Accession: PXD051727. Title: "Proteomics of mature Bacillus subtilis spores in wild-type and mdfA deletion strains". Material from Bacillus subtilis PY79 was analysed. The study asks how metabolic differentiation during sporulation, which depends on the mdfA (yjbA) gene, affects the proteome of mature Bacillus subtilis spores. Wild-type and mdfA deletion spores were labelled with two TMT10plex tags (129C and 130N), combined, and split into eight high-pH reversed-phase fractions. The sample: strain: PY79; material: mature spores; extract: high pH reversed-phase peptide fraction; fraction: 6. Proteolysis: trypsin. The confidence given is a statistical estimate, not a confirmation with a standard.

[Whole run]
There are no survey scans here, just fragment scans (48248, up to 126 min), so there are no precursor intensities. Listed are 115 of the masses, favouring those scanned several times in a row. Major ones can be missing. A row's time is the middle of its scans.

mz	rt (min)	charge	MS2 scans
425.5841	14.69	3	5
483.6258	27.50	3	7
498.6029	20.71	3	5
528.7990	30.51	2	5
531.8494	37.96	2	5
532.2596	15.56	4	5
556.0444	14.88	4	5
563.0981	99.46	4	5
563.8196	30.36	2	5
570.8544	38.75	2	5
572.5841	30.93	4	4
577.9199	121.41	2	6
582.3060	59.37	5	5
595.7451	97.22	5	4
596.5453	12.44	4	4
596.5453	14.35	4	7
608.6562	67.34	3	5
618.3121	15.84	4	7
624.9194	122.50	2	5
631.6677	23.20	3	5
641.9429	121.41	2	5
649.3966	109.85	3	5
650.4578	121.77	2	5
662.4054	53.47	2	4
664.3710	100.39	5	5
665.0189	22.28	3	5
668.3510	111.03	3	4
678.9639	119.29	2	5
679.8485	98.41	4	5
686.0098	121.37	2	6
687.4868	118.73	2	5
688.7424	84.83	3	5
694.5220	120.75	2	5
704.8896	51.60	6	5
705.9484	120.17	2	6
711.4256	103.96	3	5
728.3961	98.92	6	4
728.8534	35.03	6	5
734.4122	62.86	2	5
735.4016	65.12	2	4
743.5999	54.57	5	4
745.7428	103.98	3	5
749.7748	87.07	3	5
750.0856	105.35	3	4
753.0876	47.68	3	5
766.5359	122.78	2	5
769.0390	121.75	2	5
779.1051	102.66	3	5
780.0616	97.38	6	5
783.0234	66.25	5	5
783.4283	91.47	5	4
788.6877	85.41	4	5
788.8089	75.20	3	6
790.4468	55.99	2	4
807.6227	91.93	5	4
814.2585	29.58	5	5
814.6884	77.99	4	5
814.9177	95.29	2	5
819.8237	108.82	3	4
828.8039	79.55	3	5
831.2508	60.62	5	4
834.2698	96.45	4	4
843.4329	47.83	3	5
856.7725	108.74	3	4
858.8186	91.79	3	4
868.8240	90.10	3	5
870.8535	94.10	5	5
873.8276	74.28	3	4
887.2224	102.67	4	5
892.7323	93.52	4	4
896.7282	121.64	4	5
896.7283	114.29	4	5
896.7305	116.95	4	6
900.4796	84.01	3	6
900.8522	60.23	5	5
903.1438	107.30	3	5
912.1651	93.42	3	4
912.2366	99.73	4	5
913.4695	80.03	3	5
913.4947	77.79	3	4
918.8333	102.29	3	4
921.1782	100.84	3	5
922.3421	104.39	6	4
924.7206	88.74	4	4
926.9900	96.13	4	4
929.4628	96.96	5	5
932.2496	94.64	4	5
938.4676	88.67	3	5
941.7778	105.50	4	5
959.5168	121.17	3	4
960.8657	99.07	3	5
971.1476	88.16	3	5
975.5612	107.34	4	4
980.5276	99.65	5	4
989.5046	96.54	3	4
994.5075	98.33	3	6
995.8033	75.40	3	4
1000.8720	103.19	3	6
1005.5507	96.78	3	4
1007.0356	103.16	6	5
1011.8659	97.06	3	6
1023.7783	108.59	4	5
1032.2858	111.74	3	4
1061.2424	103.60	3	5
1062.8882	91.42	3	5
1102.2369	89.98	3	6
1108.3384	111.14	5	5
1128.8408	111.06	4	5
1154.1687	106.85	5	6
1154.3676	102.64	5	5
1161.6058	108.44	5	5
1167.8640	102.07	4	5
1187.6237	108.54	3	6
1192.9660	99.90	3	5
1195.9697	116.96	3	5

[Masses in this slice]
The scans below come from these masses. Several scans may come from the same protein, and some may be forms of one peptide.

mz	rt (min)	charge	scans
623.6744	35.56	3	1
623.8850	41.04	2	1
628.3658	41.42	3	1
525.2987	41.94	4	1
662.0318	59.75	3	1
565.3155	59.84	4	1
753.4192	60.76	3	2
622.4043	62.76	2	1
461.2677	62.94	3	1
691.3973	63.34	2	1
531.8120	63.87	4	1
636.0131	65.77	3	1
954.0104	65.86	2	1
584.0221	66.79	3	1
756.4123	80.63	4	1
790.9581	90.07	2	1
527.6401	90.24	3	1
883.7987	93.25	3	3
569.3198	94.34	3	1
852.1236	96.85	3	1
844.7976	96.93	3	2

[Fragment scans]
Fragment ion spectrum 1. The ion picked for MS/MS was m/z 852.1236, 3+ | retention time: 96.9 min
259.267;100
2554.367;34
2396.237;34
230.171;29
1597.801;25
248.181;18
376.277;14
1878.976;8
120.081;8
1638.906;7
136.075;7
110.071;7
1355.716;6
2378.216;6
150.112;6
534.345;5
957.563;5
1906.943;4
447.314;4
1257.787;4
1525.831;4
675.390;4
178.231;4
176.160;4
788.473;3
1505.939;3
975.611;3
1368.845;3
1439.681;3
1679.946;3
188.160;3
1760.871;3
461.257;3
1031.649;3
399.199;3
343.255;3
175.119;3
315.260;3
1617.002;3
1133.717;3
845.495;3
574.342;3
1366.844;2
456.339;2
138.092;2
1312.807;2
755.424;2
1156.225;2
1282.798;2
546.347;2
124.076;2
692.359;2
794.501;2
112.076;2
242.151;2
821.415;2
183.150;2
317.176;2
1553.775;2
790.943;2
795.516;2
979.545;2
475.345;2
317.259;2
Peak labels: 2554.367 p, 230.171 whole tag, 1597.801 b13, 376.277 y1, 120.081 immonium F, 136.075 immonium Y, 534.345 y3, 957.563 y6, 447.314 y2, 675.390 b5, 788.473 b6, 1760.871 b14, 461.257 b3, 845.495 b7, 574.342 b4, 546.347 a4, 794.501 y5
Interpretation: (+229.16)-GSSLTLGPYQQVDYFLSAK(+229.16) with a sodium ion in place of a proton (+21.982 Da); the site is not settled (90%)
From: Uncharacterized protein YocN (yocN, O34855)

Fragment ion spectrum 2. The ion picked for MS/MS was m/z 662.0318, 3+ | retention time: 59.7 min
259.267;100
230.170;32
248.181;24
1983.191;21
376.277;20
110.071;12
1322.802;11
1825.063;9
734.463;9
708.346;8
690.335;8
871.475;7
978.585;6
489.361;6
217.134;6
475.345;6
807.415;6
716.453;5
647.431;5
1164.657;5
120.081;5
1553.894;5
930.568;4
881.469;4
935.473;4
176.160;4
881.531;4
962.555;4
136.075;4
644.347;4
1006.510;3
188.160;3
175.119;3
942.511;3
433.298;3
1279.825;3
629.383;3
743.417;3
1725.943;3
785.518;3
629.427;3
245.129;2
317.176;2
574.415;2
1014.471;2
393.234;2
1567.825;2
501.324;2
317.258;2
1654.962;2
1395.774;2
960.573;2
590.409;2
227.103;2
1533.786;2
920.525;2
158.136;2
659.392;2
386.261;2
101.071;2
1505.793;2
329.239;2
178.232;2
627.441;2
Peak labels: 230.170 whole tag, 376.277 y1, 734.463 y5, 708.346 b4, 690.335 b4-H2O, 871.475 b6-CH4SO, 978.585 y7, 489.361 y2, 807.415 b5, 716.453 y5-H2O, 647.431 y4, 120.081 immonium F, 935.473 b6, 881.531 y6, 644.347 b4-CH4SO, 1006.510 b7, 942.511 b7-CH4SO, 743.417 b5-CH4SO, 960.573 y7-H2O, 590.409 y3, 101.071 immonium Q
Interpretation: (+229.16)-M(+15.99)ETTVQAPFSGTIK(+229.16) (99%)
From: Pyruvate carboxylase (pyc, Q9KWU4)

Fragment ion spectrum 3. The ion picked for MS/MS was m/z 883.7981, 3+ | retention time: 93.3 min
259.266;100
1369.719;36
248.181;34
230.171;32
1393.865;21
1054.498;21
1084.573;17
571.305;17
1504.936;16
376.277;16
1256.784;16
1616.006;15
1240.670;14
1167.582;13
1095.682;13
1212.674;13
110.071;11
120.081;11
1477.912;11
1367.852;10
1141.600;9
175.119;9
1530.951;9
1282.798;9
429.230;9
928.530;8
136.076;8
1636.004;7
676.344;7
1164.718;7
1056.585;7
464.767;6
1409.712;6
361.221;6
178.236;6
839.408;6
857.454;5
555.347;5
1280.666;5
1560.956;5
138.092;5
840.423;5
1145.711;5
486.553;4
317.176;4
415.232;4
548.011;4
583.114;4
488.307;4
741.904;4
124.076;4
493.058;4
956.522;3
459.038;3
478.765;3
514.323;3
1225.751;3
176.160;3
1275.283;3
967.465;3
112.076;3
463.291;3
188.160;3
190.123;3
Peak labels: 1369.719 b10, 230.171 whole tag, 1054.498 y8, 1084.573 b7, 571.305 b8++, 1240.670 b9, 1167.582 y9, 1212.674 a9, 1141.600 b8, 175.119 y1, 429.230 b5++, 928.530 a6, 136.076 immonium Y, 676.344 y5, 1056.585 a7, 1409.712 y11, 361.221 y3, 839.408 y6, 857.454 b5, 1280.666 y10, 840.423 b5-NH3, 741.904 b11++, 956.522 b6, 478.765 b6++, 967.465 y7
Interpretation: (+229.16)-RPEMNVQGVELLSQYWESVR (90%)
From: Pyruvate carboxylase (pyc, Q9KWU4)

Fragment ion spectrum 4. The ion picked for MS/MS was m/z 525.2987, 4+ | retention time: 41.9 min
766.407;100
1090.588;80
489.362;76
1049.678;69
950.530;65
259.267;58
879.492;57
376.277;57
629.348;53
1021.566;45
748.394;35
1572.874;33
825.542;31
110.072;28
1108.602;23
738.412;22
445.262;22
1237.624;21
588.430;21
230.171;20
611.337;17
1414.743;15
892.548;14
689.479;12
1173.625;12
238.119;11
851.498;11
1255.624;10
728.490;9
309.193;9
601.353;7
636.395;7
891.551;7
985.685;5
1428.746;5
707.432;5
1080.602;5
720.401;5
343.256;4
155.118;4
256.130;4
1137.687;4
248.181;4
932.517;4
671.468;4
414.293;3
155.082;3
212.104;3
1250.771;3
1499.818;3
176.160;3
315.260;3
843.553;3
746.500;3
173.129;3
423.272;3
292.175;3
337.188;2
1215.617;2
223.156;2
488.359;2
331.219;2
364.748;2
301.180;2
Peak labels: 766.407 b5, 1090.588 b9-H2O, 489.362 y2, 950.530 b7, 879.492 b6, 376.277 y1, 629.348 b4, 1021.566 b8, 748.394 b5-H2O, 825.542 y6-H2O, 110.072 immonium H, 1108.602 b9, 738.412 a5, 445.262 b2, 1237.624 b10-H2O, 588.430 y3, 230.171 whole tag, 611.337 b4-H2O, 689.479 y4, 238.119 internal-PGT-H2O, 851.498 a6, 1255.624 b10, 728.490 y5-H2O, 601.353 a4, 1080.602 a9, 256.130 internal-PGT, 932.517 b7-H2O, 671.468 y4-H2O, 155.082 internal-PG, 212.104 internal-NP, 843.553 y6, 746.500 y5, 331.219 b1, 364.748 y5-H2O++
Interpretation: (+229.16)-TNPSHIAASM(+15.99)PGTVIK(+229.16) (99%)
From: Pyruvate carboxylase (pyc, Q9KWU4)

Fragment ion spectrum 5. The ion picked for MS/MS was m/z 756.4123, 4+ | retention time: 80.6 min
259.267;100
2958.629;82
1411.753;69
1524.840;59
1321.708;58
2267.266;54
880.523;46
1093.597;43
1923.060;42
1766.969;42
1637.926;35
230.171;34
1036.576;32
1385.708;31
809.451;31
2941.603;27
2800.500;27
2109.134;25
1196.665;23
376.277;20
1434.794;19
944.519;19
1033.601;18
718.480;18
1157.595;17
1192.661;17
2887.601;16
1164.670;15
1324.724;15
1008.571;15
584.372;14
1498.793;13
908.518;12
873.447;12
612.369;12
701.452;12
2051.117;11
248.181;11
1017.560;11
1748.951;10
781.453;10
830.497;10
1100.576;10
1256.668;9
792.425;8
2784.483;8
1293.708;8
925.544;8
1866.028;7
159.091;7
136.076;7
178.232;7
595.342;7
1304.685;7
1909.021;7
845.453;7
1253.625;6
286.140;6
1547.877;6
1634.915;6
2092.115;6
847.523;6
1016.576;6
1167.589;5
Peak labels: 1411.753 y9, 1524.840 y10, 1321.708 b10-CH4SO, 1093.597 b8-CH4SO, 1923.060 y14, 1766.969 y12, 1637.926 y11, 230.171 whole tag, 1036.576 b7-CH4SO, 1385.708 b10, 809.451 b5-CH4SO, 1196.665 y7, 376.277 y1, 1434.794 b11-CH4SO, 1033.601 y6, 718.480 y4, 1157.595 b8, 1192.661 b9-CH4SO, 1324.724 y8, 584.372 a3, 1498.793 b11, 908.518 b6-CH4SO, 873.447 b5, 612.369 b3, 701.452 y4-NH3, 2051.117 y15, 1748.951 y12-H2O, 830.497 y5-NH3, 1100.576 b7, 1256.668 b9, 1866.028 y13, 159.091 immonium W, 136.076 immonium Y, 595.342 b3-NH3, 845.453 a5, 286.140 internal-GVE, 1547.877 b12-CH4SO, 1634.915 b13-CH4SO, 847.523 y5, 1016.576 y6-NH3
Interpretation: (+229.16)-RPEM(+15.99)NVQGVELLSQYWESVRK(+229.16) (99%)
From: Pyruvate carboxylase (pyc, Q9KWU4)

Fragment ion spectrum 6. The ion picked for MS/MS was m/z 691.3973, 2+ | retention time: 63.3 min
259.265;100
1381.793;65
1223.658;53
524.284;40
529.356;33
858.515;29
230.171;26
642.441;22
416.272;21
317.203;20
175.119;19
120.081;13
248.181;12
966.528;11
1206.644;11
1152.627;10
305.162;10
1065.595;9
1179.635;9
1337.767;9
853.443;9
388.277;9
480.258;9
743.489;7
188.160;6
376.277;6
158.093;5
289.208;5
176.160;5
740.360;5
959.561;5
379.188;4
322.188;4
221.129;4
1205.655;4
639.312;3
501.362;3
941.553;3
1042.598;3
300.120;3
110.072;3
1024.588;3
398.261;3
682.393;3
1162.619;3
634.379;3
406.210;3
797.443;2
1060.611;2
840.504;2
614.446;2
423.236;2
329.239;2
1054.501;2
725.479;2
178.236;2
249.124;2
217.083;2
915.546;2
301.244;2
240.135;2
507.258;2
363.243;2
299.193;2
Peak labels: 1381.793 p, 524.284 y4, 529.356 b3, 858.515 b6, 230.171 whole tag, 642.441 b4, 416.272 b2, 317.203 b1, 175.119 y1, 120.081 immonium F, 966.528 y8, 305.162 y2-NH3, 1065.595 y9, 853.443 y7, 388.277 a2, 743.489 b5, 158.093 y1-NH3, 289.208 a1, 740.360 y6, 959.561 b7, 322.188 y2, 221.129 internal-TF-CO, 639.312 y5, 501.362 a3, 941.553 b7-H2O, 1042.598 b8-H2O, 398.261 b2-H2O, 682.393 p-H2O++, 406.210 y3-NH3, 1060.611 b8, 840.504 b6-H2O, 614.446 a4, 423.236 y3, 725.479 b5-H2O, 249.124 internal-TF, 217.083 internal-TD, 507.258 y4-NH3
Interpretation: (+229.16)-SVLLTDTTFR (99%)
From: Pyruvate carboxylase (pyc, Q9KWU4)

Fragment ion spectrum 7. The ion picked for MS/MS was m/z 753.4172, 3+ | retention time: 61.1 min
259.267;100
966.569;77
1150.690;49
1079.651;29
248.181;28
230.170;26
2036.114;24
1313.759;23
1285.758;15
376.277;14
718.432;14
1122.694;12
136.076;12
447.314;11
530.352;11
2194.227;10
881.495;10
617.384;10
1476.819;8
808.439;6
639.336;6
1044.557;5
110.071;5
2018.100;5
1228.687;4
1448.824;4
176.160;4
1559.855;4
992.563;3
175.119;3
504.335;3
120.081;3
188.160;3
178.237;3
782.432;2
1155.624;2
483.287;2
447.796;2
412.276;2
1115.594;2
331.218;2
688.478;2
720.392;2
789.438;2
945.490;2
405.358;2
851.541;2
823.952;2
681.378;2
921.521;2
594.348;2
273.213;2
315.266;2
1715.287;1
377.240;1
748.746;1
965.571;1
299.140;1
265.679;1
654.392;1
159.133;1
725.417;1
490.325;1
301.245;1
Peak labels: 966.569 b4, 1150.690 b6, 1079.651 b5, 230.170 whole tag, 1313.759 b7, 1285.758 a7, 376.277 y1, 718.432 y5-CH4SO, 1122.694 a6, 136.076 immonium Y, 447.314 y2, 530.352 y3-CH4SO, 881.495 y6-CH4SO, 617.384 y4-CH4SO, 1476.819 b8, 1044.557 y7-CH4SO, 1228.687 y9-CH4SO, 1448.824 a8, 1559.855 b9-H2O, 782.432 y5, 1115.594 y8-CH4SO, 331.218 b1, 688.478 b2, 789.438 b9++, 945.490 y6, 851.541 b3, 823.952 b10-H2O++, 681.378 y4, 594.348 y3
Interpretation: (+229.16)-TK(+229.16)YDLAYYTSM(+15.99)AK(+229.16) (99%)
From: Pyruvate carboxylase (pyc, Q9KWU4)

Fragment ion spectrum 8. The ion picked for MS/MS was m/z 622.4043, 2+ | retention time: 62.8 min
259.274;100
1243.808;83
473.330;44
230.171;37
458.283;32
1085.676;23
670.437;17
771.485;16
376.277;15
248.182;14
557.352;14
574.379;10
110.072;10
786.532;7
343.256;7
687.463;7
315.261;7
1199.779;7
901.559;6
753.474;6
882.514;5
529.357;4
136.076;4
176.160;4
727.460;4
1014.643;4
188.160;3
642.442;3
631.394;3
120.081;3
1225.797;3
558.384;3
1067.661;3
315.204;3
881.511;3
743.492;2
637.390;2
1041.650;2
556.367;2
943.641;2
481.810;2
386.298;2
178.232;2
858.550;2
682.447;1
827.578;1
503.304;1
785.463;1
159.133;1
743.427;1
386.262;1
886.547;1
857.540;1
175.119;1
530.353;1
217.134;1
Peak labels: 1243.808 p, 473.330 y2, 230.171 whole tag, 458.283 b2, 670.437 b4, 771.485 b5, 376.277 y1, 557.352 b3, 574.379 y3, 786.532 y5, 343.256 b1, 687.463 y4, 315.261 a1, 901.559 y6, 753.474 b5-H2O, 529.357 a3, 642.442 a4, 743.492 a5, 556.367 y3-H2O
Interpretation: (+229.16)-LDVLTPK(+229.16) (99%)
From: Acetylglutamate kinase (argB, P68729)

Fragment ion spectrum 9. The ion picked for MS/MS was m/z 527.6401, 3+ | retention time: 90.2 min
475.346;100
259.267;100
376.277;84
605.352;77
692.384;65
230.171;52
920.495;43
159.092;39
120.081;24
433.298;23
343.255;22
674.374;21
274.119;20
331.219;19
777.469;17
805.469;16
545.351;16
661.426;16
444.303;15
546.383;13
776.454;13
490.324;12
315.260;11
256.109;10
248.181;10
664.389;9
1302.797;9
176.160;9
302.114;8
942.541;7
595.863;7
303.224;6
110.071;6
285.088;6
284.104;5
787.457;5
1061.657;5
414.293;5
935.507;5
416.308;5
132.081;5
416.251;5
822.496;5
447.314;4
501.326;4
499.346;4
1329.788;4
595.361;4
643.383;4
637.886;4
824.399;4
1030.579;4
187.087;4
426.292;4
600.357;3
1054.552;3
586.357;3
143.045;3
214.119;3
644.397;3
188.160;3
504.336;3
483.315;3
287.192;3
Peak labels: 475.346 y2, 376.277 y1, 605.352 b3, 692.384 b4, 230.171 whole tag, 920.495 b6, 159.092 immonium W, 120.081 immonium F, 343.255 b1, 674.374 b4-H2O, 274.119 internal-N(+0.98)W-CO, 331.219 y3++, 777.469 a5, 805.469 b5, 661.426 y3, 776.454 y4, 490.324 b2, 315.260 a1, 664.389 a4, 302.114 internal-N(+0.98)W, 787.457 b5-H2O, 644.397 y3-NH3
Interpretation: (+229.16)-IFDSLN(+0.98)WVK(+229.16) (99%)
From: Pyruvate carboxylase (pyc, Q9KWU4)

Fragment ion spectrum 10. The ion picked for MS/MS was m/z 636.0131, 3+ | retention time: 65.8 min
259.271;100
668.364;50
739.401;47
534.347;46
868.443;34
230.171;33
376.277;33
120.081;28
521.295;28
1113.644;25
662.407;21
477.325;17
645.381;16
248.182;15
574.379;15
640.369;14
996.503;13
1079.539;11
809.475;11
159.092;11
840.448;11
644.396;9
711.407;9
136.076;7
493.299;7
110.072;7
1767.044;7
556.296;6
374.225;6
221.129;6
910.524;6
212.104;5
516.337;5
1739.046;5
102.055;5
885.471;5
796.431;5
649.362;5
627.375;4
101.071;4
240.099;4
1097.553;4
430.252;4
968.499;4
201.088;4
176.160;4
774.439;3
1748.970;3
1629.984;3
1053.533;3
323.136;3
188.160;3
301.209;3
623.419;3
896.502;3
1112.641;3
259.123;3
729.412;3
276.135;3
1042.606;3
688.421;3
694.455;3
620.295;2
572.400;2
Peak labels: 668.364 b4, 739.401 b5, 534.347 y3, 868.443 b6, 230.171 whole tag, 376.277 y1, 120.081 immonium F, 521.295 b3, 662.407 y4, 477.325 y2, 645.381 y4-NH3, 640.369 a4, 996.503 b7, 1079.539 b8-H2O, 809.475 y5, 840.448 a6, 644.396 y4-H2O, 711.407 a5, 493.299 a3, 374.225 b2, 910.524 y6, 516.337 y3-H2O, 102.055 immonium E, 101.071 immonium Q, 1097.553 b8, 201.088 internal-AE, 276.135 internal-FQ
Interpretation: (+229.16)-GSFFAEQTFQGTK(+229.16) (90%)
From: Acetylglutamate kinase (argB, P68729)

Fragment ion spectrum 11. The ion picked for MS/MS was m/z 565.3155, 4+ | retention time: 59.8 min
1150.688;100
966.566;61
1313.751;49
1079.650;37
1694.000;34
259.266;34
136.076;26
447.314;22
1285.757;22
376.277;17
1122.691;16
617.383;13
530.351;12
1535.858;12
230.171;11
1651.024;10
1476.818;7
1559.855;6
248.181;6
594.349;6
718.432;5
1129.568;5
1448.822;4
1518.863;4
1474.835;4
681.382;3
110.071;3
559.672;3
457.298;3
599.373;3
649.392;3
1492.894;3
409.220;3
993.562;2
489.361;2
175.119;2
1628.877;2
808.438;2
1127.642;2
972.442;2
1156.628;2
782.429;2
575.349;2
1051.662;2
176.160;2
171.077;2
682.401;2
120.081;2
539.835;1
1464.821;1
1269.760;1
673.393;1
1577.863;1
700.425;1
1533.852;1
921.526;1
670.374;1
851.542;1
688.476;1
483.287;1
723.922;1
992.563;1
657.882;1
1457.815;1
The same neutral mass as scan 7, at another charge. Recurring here: scan 7's b6, b7, b8, y1, y2, y3, y4 and y5.
Peak labels: 1150.688 b6, 966.566 b4, 1313.751 b7, 1079.650 b5, 136.076 immonium Y, 447.314 y2, 1285.757 a7, 376.277 y1, 1122.691 a6, 617.383 y4-CH4SO, 530.351 y3-CH4SO, 230.171 whole tag, 1476.818 b8, 1559.855 b9-H2O, 594.349 y3, 718.432 y5-CH4SO, 1448.822 a8, 681.382 y4, 782.429 y5, 1051.662 a5, 1577.863 b9, 851.542 b3, 688.476 b2
Interpretation: (+229.16)-TK(+229.16)YDLAYYTSM(+15.99)AK(+229.16) (99%)
From: Pyruvate carboxylase (pyc, Q9KWU4)

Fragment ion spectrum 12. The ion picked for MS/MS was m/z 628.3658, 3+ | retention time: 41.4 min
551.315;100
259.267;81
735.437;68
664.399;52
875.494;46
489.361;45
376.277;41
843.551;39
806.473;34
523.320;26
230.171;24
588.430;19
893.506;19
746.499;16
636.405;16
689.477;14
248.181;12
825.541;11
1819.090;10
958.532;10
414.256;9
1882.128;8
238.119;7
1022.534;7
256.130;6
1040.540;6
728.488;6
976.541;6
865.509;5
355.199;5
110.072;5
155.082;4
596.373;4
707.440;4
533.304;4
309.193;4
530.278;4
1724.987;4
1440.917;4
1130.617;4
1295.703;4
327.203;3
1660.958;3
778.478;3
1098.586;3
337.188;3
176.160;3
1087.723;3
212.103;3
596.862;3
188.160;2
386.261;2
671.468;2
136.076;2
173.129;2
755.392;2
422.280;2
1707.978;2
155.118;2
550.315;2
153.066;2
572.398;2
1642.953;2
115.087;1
Relative to scan 4, this peptide measures about 215.09 Da lighter. Shared peaks include that scan's y1, y2, y3, y4, y5 and y6. Moved by the same mass: scan 4's b4 to 414.256 (b2 here), b5 to 551.315 (b3 here), b6 to 664.399 (b4 here), b7 to 735.437 (b5 here), b8 to 806.473 (b6 here).
Peak labels: 551.315 b3, 735.437 b5, 664.399 b4, 875.494 b7-H2O, 489.361 y2, 376.277 y1, 843.551 y6, 806.473 b6, 523.320 a3, 230.171 whole tag, 588.430 y3, 893.506 b7, 746.499 y5, 636.405 a4, 689.477 y4, 825.541 y6-H2O, 414.256 b2, 238.119 internal-PGT-H2O, 1022.534 b8-H2O, 256.130 internal-PGT, 1040.540 b8, 728.488 y5-H2O, 976.541 b8-CH4SO, 865.509 a7, 355.199 internal-PGTV, 110.072 immonium H, 155.082 internal-PG, 707.440 a5, 533.304 b3-H2O, 1130.617 b10-CH4SO, 778.478 a6, 386.261 a2, 671.468 y4-H2O, 422.280 y6++
Interpretation: (+229.16)-PSHIAASM(+15.99)PGTVIK(+229.16) (99%)
From: Pyruvate carboxylase (pyc, Q9KWU4)

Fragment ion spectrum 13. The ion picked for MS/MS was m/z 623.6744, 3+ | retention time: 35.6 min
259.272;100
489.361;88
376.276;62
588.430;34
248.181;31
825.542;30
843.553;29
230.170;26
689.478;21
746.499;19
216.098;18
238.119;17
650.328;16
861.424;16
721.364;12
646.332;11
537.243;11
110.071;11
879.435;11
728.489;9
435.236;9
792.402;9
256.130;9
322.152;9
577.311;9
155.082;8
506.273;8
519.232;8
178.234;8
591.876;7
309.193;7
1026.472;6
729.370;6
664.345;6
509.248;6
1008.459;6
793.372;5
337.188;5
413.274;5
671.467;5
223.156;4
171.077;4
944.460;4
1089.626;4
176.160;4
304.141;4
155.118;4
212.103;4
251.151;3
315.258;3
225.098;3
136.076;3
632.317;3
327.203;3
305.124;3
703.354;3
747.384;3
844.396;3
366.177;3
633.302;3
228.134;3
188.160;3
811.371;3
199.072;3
Compared with scan 4, the neutral mass is about 229.16 Da lighter. The peaks in common include that scan's y1, y2, y3, y4, y5 and y6. Shifted by that mass: scan 4's b2 to 216.098, b5 to 537.243, b6 to 650.328, b7 to 721.364, b8 to 792.402.
Peak labels: 489.361 y2, 376.276 y1, 588.430 y3, 825.542 y6-H2O, 843.553 y6, 230.170 whole tag, 689.478 y4, 746.499 y5, 216.098 b2, 238.119 internal-PGT-H2O, 650.328 b6, 861.424 b9-H2O, 721.364 b7, 537.243 b5, 110.071 immonium H, 879.435 b9, 728.489 y5-H2O, 435.236 internal-PSHI, 792.402 b8, 256.130 internal-PGT, 322.152 internal-PSH, 577.311 internal-PSHIAA, 155.082 internal-PG, 506.273 internal-PSHIA, 519.232 b5-H2O, 1026.472 b10, 509.248 a5, 1008.459 b10-H2O, 413.274 y6-H2O++, 671.467 y4-H2O, 223.156 internal-HI-CO, 304.141 internal-PSH-H2O, 212.103 internal-NP, 251.151 internal-HI, 225.098 internal-SH, 632.317 b6-H2O, 703.354 b7-H2O, 747.384 b15++, 633.302 b6-NH3, 199.072 b2-NH3
Interpretation: TNPSHIAASM(+15.99)PGTVIK(+229.16) (99%)
From: Pyruvate carboxylase (pyc, Q9KWU4)

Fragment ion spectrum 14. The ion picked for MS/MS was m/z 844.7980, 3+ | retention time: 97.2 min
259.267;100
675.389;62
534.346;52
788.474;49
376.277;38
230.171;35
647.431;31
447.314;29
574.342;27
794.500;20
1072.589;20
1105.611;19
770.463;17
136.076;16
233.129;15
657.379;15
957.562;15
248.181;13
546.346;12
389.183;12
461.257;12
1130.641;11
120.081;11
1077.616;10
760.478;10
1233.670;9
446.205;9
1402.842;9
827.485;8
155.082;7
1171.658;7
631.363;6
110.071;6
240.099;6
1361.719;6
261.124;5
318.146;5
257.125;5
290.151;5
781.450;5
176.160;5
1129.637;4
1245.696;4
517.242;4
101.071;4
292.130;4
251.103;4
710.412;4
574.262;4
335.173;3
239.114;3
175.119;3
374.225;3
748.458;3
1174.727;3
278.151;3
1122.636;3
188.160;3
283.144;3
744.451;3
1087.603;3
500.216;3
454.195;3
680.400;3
Compared with scan 1, the neutral mass is about 21.98 Da lighter. The peaks in common include scan 1's b4, b5, b6, y1, y2, y3, y5 and y6.
Peak labels: 675.389 b5, 534.346 y3, 788.474 b6, 376.277 y1, 230.171 whole tag, 647.431 y4, 447.314 y2, 574.342 b4, 794.500 y5, 1072.589 y7, 1105.611 b9, 770.463 b6-H2O, 136.076 immonium Y, 233.129 internal-PY-CO, 657.379 b5-H2O, 957.562 y6, 546.346 a4, 389.183 internal-PYQ, 461.257 b3, 120.081 immonium F, 1077.616 a9, 760.478 a6, 1233.670 b10, 446.205 internal-GPYQ, 827.485 b7-H2O, 155.082 internal-GP, 1171.658 y8, 1361.719 b11, 261.124 internal-PY, 318.146 internal-GPY, 257.125 internal-QQ, 517.242 internal-PYQQ, 101.071 immonium Q, 292.130 internal-YQ, 374.225 b2, 1087.603 b9-H2O
Interpretation: (+229.16)-GSSLTLGPYQQVDYFLSAK(+229.16) (99%)
From: Uncharacterized protein YocN (yocN, O34855)

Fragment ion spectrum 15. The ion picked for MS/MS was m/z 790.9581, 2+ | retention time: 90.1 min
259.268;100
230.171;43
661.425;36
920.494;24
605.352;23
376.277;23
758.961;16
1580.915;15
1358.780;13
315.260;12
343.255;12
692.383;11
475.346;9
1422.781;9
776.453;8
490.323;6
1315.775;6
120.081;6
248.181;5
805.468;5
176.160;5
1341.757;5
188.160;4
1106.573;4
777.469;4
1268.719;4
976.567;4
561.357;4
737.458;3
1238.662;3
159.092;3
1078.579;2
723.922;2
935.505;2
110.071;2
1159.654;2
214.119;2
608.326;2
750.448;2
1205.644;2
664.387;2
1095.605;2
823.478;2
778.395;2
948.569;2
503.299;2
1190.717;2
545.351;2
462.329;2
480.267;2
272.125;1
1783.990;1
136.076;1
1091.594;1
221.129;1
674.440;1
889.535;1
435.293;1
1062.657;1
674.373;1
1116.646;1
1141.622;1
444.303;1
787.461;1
The same neutral mass as scan 9, in a different charge state and at about the same time. The peaks in common include scan 9's b3, b4, b5, b6, y1, y2, y3 and y4.
Peak labels: 230.171 whole tag, 661.425 y3, 920.494 b6, 605.352 b3, 376.277 y1, 1580.915 p, 315.260 a1, 343.255 b1, 692.383 b4, 475.346 y2, 776.453 y4, 490.323 b2, 120.081 immonium F, 805.468 b5, 1106.573 b7, 777.469 a5, 976.567 y6, 1238.662 y8, 159.092 immonium W, 1078.579 a7, 1205.644 b8, 664.387 a4, 462.329 a2, 1091.594 y7, 889.535 y5, 674.373 b4-H2O, 787.461 b5-H2O
Interpretation: (+229.16)-IFDSLN(+0.98)WVK(+229.16) (99%)
From: Pyruvate carboxylase (pyc, Q9KWU4)

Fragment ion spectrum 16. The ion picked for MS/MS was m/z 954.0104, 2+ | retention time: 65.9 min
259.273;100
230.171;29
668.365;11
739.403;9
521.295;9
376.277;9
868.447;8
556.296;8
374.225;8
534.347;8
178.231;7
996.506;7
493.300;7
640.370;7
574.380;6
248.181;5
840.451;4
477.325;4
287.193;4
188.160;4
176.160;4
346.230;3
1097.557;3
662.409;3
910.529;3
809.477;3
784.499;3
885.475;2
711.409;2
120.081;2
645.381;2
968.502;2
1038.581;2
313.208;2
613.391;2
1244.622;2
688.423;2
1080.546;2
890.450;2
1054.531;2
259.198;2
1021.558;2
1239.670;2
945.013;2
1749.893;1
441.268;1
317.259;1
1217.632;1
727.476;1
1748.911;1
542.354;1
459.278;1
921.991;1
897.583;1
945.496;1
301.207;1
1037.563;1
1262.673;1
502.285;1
Peak labels: 230.171 whole tag, 668.365 b4, 739.403 b5, 521.295 b3, 376.277 y1, 868.447 b6, 374.225 b2, 534.347 y3, 996.506 b7, 493.300 a3, 640.370 a4, 840.451 a6, 477.325 y2, 287.193 b1, 346.230 a2, 1097.557 b8, 662.409 y4, 910.529 y6, 809.477 y5, 711.409 a5, 120.081 immonium F, 645.381 y4-NH3, 1038.581 y7, 1244.622 b9, 259.198 a1, 1021.558 y7-NH3
Interpretation: (+229.16)-GSFFAEQTFQGTK(+229.16) with an M+1 precursor (99%)
From: Acetylglutamate kinase (argB, P68729)

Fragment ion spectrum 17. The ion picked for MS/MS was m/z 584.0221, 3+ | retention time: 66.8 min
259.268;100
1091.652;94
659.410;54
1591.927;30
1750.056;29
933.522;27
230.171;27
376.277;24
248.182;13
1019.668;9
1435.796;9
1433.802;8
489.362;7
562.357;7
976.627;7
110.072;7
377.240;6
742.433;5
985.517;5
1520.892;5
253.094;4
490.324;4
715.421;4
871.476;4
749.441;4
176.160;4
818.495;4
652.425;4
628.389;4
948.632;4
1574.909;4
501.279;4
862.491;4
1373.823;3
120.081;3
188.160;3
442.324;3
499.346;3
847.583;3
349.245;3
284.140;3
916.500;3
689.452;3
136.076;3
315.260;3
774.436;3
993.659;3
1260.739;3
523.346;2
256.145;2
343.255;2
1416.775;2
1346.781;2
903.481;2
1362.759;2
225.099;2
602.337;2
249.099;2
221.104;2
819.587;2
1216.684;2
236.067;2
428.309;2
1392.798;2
Peak labels: 1091.652 b5, 659.410 y3, 1750.056 p, 230.171 whole tag, 376.277 y1, 562.357 y2, 976.627 b4, 377.240 b1, 490.324 b2, 715.421 internal-LK(+229.16)ED, 948.632 a4, 1373.823 y7, 120.081 immonium F, 847.583 b3, 349.245 a1, 774.436 y4, 1260.739 y6, 903.481 y5, 602.337 internal-K(+229.16)ED, 819.587 a3
Interpretation: (+229.16)-FLK(+229.16)EDPWK(+229.16) (99%)
From: Pyruvate carboxylase (pyc, Q9KWU4)

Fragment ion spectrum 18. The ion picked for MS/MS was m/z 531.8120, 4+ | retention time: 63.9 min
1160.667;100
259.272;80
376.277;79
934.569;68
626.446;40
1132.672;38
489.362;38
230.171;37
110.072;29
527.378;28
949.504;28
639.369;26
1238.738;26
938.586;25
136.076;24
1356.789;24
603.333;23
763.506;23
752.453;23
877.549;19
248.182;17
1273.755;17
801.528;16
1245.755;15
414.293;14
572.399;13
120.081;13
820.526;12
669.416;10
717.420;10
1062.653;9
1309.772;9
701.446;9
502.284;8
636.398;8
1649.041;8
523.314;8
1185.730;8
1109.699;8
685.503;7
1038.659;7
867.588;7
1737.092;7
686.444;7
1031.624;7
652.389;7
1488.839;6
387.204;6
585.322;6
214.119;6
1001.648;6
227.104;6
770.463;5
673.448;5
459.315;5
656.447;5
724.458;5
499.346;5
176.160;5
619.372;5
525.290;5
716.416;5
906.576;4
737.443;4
Peak labels: 1160.667 b10, 376.277 y1, 934.569 b8, 626.446 b4, 1132.672 a10, 489.362 y2, 230.171 whole tag, 110.072 immonium H, 527.378 b3, 1356.789 b12-H2O, 763.506 b5, 877.549 b7, 1273.755 b11, 1245.755 a11, 414.293 b2, 572.399 y3-CH4SO, 820.526 b6, 636.398 y3, 686.444 y4-CH4SO, 1031.624 b9, 1488.839 b13, 227.104 internal-PE, 619.372 y3-NH3, 906.576 a8
Interpretation: (+229.16)-LAIVHGGGPEITNM(+15.99)LK(+229.16) (99%)
From: Acetylglutamate kinase (argB, P68729)

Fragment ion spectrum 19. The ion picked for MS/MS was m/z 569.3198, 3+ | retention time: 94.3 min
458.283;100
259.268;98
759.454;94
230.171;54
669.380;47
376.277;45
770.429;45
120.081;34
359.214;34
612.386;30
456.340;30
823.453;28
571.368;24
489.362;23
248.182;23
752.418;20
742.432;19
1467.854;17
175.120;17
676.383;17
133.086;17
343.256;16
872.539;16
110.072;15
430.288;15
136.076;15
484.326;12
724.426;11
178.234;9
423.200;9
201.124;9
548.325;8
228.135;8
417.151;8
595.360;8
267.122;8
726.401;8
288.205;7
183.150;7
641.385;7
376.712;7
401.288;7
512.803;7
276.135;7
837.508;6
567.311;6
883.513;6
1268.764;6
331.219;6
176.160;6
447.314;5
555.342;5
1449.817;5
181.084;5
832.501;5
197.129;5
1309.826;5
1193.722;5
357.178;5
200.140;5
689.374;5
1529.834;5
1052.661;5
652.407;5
Peak labels: 458.283 b2, 759.454 y6-CH4SO, 230.171 whole tag, 669.380 b4, 770.429 b5, 120.081 immonium F, 359.214 b1, 612.386 y5-CH4SO, 823.453 y6, 752.418 b5-H2O, 742.432 a5, 1467.854 b11-CH4SO, 175.120 y1, 676.383 y5, 872.539 y7-CH4SO, 430.288 a2, 484.326 y4-CH4SO, 548.325 y4, 288.205 y2, 641.385 a4, 401.288 y3, 567.311 y9-H2O++, 883.513 b6, 331.219 a1, 555.342 b3
Interpretation: (+229.16)-EVPNTLFQM(+15.99)LLR (99%)
From: Pyruvate carboxylase (pyc, Q9KWU4)

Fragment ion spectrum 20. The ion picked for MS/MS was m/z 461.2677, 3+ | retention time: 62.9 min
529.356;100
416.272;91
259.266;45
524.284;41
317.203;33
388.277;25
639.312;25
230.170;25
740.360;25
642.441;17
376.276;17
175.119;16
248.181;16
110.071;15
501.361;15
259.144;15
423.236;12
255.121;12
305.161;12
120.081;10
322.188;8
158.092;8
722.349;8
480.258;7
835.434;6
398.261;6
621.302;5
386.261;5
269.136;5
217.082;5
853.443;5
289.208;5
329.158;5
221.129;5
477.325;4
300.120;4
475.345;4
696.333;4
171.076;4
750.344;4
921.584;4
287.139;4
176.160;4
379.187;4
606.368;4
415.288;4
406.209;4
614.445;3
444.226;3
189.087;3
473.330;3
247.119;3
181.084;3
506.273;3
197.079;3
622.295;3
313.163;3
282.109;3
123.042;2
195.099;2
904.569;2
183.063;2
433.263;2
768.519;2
The same neutral mass as scan 6, in a different charge state and at about the same time. Shared peaks include scan 6's b4, y1, y2, y3, y4, y5, y6 and y7.
Peak labels: 529.356 b3, 416.272 b2, 524.284 y4, 317.203 b1, 388.277 a2, 639.312 y5, 230.170 whole tag, 740.360 y6, 642.441 b4, 175.119 y1, 501.361 a3, 423.236 y3, 305.161 y2-NH3, 120.081 immonium F, 322.188 y2, 158.092 y1-NH3, 722.349 y6-H2O, 835.434 y7-H2O, 398.261 b2-H2O, 621.302 y5-H2O, 217.082 internal-TD, 853.443 y7, 289.208 a1, 406.209 y3-NH3, 614.445 a4, 189.087 internal-TD-CO, 506.273 y4-H2O
Interpretation: (+229.16)-SVLLTDTTFR (99%)
From: Pyruvate carboxylase (pyc, Q9KWU4)

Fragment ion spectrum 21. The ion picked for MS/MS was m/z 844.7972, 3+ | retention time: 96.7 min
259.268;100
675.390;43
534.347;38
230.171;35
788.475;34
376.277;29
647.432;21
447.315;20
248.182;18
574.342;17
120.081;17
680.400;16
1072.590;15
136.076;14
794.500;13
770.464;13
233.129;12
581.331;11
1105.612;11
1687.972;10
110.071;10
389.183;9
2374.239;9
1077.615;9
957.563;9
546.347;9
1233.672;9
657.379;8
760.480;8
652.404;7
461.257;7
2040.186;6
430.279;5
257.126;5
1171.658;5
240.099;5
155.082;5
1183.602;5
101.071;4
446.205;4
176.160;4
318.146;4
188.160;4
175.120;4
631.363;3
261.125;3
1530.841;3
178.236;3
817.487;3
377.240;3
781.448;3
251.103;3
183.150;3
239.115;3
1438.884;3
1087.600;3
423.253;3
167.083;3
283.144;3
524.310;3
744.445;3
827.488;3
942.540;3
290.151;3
The same precursor as scan 14. Shared peaks include scan 14's y1, y2, y3, y4, y5, y6, y7 and y8.
Peak labels: 675.390 b5, 534.347 y3, 230.171 whole tag, 788.475 b6, 376.277 y1, 647.432 y4, 447.315 y2, 574.342 b4, 120.081 immonium F, 1072.590 y7, 136.076 immonium Y, 794.500 y5, 770.464 b6-H2O, 233.129 internal-PY-CO, 1105.612 b9, 389.183 internal-PYQ, 1077.615 a9, 957.563 y6, 546.347 a4, 1233.672 b10, 657.379 b5-H2O, 760.480 a6, 461.257 b3, 257.126 internal-QQ, 1171.658 y8, 155.082 internal-GP, 101.071 immonium Q, 446.205 internal-GPYQ, 318.146 internal-GPY, 261.125 internal-PY, 1087.600 b9-H2O, 827.488 b7-H2O
Interpretation: (+229.16)-GSSLTLGPYQQVDYFLSAK(+229.16) (99%)
From: Uncharacterized protein YocN (yocN, O34855)

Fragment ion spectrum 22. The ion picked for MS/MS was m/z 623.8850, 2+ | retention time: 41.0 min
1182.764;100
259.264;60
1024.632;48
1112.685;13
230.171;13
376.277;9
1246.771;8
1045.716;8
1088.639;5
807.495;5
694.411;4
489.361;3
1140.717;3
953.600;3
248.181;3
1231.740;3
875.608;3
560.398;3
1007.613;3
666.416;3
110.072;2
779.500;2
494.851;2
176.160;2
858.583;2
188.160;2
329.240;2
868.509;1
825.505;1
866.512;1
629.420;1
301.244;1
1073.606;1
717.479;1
Peak labels: -
Interpretation: not identified

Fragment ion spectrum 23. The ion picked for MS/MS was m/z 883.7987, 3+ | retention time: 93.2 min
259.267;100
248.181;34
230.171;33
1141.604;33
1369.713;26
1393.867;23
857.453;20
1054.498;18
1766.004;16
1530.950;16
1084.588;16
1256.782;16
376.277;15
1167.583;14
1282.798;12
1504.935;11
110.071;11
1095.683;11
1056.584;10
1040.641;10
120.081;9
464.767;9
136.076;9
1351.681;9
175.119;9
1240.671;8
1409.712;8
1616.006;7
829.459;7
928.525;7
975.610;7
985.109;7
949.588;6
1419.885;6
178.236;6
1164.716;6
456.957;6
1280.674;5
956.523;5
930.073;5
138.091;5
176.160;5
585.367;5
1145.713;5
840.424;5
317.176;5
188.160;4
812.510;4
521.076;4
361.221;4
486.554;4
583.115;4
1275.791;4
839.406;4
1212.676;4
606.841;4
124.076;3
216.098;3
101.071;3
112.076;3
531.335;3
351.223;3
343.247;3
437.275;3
Same precursor as scan 3 and at about the same time. Recurring here: that scan's b10, y1, y3, y6, y8, y9, y10 and y11.
Peak labels: 230.171 whole tag, 1141.604 b8, 1369.713 b10, 857.453 b5, 1054.498 y8, 1084.588 b7, 1167.583 y9, 1056.584 a7, 136.076 immonium Y, 175.119 y1, 1240.671 b9, 1409.712 y11, 829.459 a5, 928.525 a6, 1280.674 y10, 956.523 b6, 840.424 b5-NH3, 361.221 y3, 839.406 y6, 1212.676 a9, 101.071 immonium Q
Interpretation: (+229.16)-RPEMNVQGVELLSQYWESVR (90%)
From: Pyruvate carboxylase (pyc, Q9KWU4)

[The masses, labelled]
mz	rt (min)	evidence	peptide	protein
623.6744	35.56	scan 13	TNPSHIAASM(+15.99)PGTVIK(+229.16)	pyc
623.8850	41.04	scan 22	unlabelled	-
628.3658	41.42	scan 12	(+229.16)-PSHIAASM(+15.99)PGTVIK(+229.16)	pyc
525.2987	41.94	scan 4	(+229.16)-TNPSHIAASM(+15.99)PGTVIK(+229.16)	pyc
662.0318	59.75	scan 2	(+229.16)-M(+15.99)ETTVQAPFSGTIK(+229.16)	pyc
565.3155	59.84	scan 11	(+229.16)-TK(+229.16)YDLAYYTSM(+15.99)AK(+229.16)	pyc
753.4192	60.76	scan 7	(+229.16)-TK(+229.16)YDLAYYTSM(+15.99)AK(+229.16)	pyc
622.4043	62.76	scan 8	(+229.16)-LDVLTPK(+229.16)	argB
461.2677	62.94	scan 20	(+229.16)-SVLLTDTTFR	pyc
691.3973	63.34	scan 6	(+229.16)-SVLLTDTTFR	pyc
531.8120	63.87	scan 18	(+229.16)-LAIVHGGGPEITNM(+15.99)LK(+229.16)	argB
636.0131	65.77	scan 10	(+229.16)-GSFFAEQTFQGTK(+229.16)	argB
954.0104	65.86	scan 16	(+229.16)-GSFFAEQTFQGTK(+229.16) with an M+1 precursor	argB
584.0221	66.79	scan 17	(+229.16)-FLK(+229.16)EDPWK(+229.16)	pyc
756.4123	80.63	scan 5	(+229.16)-RPEM(+15.99)NVQGVELLSQYWESVRK(+229.16)	pyc
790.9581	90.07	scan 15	(+229.16)-IFDSLN(+0.98)WVK(+229.16)	pyc
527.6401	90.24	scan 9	(+229.16)-IFDSLN(+0.98)WVK(+229.16)	pyc
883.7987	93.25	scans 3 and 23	(+229.16)-RPEMNVQGVELLSQYWESVR	pyc
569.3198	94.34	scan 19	(+229.16)-EVPNTLFQM(+15.99)LLR	pyc
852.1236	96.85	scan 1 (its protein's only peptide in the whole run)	(+229.16)-GSSLTLGPYQQVDYFLSAK(+229.16) and a sodium ion in place of a proton (+21.982 Da), position not fixed by the fragments	yocN (rests on one peptide)
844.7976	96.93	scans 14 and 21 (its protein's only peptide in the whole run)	(+229.16)-GSSLTLGPYQQVDYFLSAK(+229.16)	yocN (rests on one peptide)

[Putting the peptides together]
- Scans 2, 3, 4, 5, 6, 7, 9, 11, 12, 13, 15, 17, 19, 20 and 23: 10 peptides of Pyruvate carboxylase (pyc, Q9KWU4). These scans cover residues 533-542, 589-596, 604-615, 647-655, 687-699, 793-813, 1075-1090 and 1113-1126 of its 1148 residues.
- Scans 8, 10, 16 and 18: 3 peptides of Acetylglutamate kinase (argB, P68729). These scans cover residues 35-50, 191-197 and 237-249 of its 258 residues.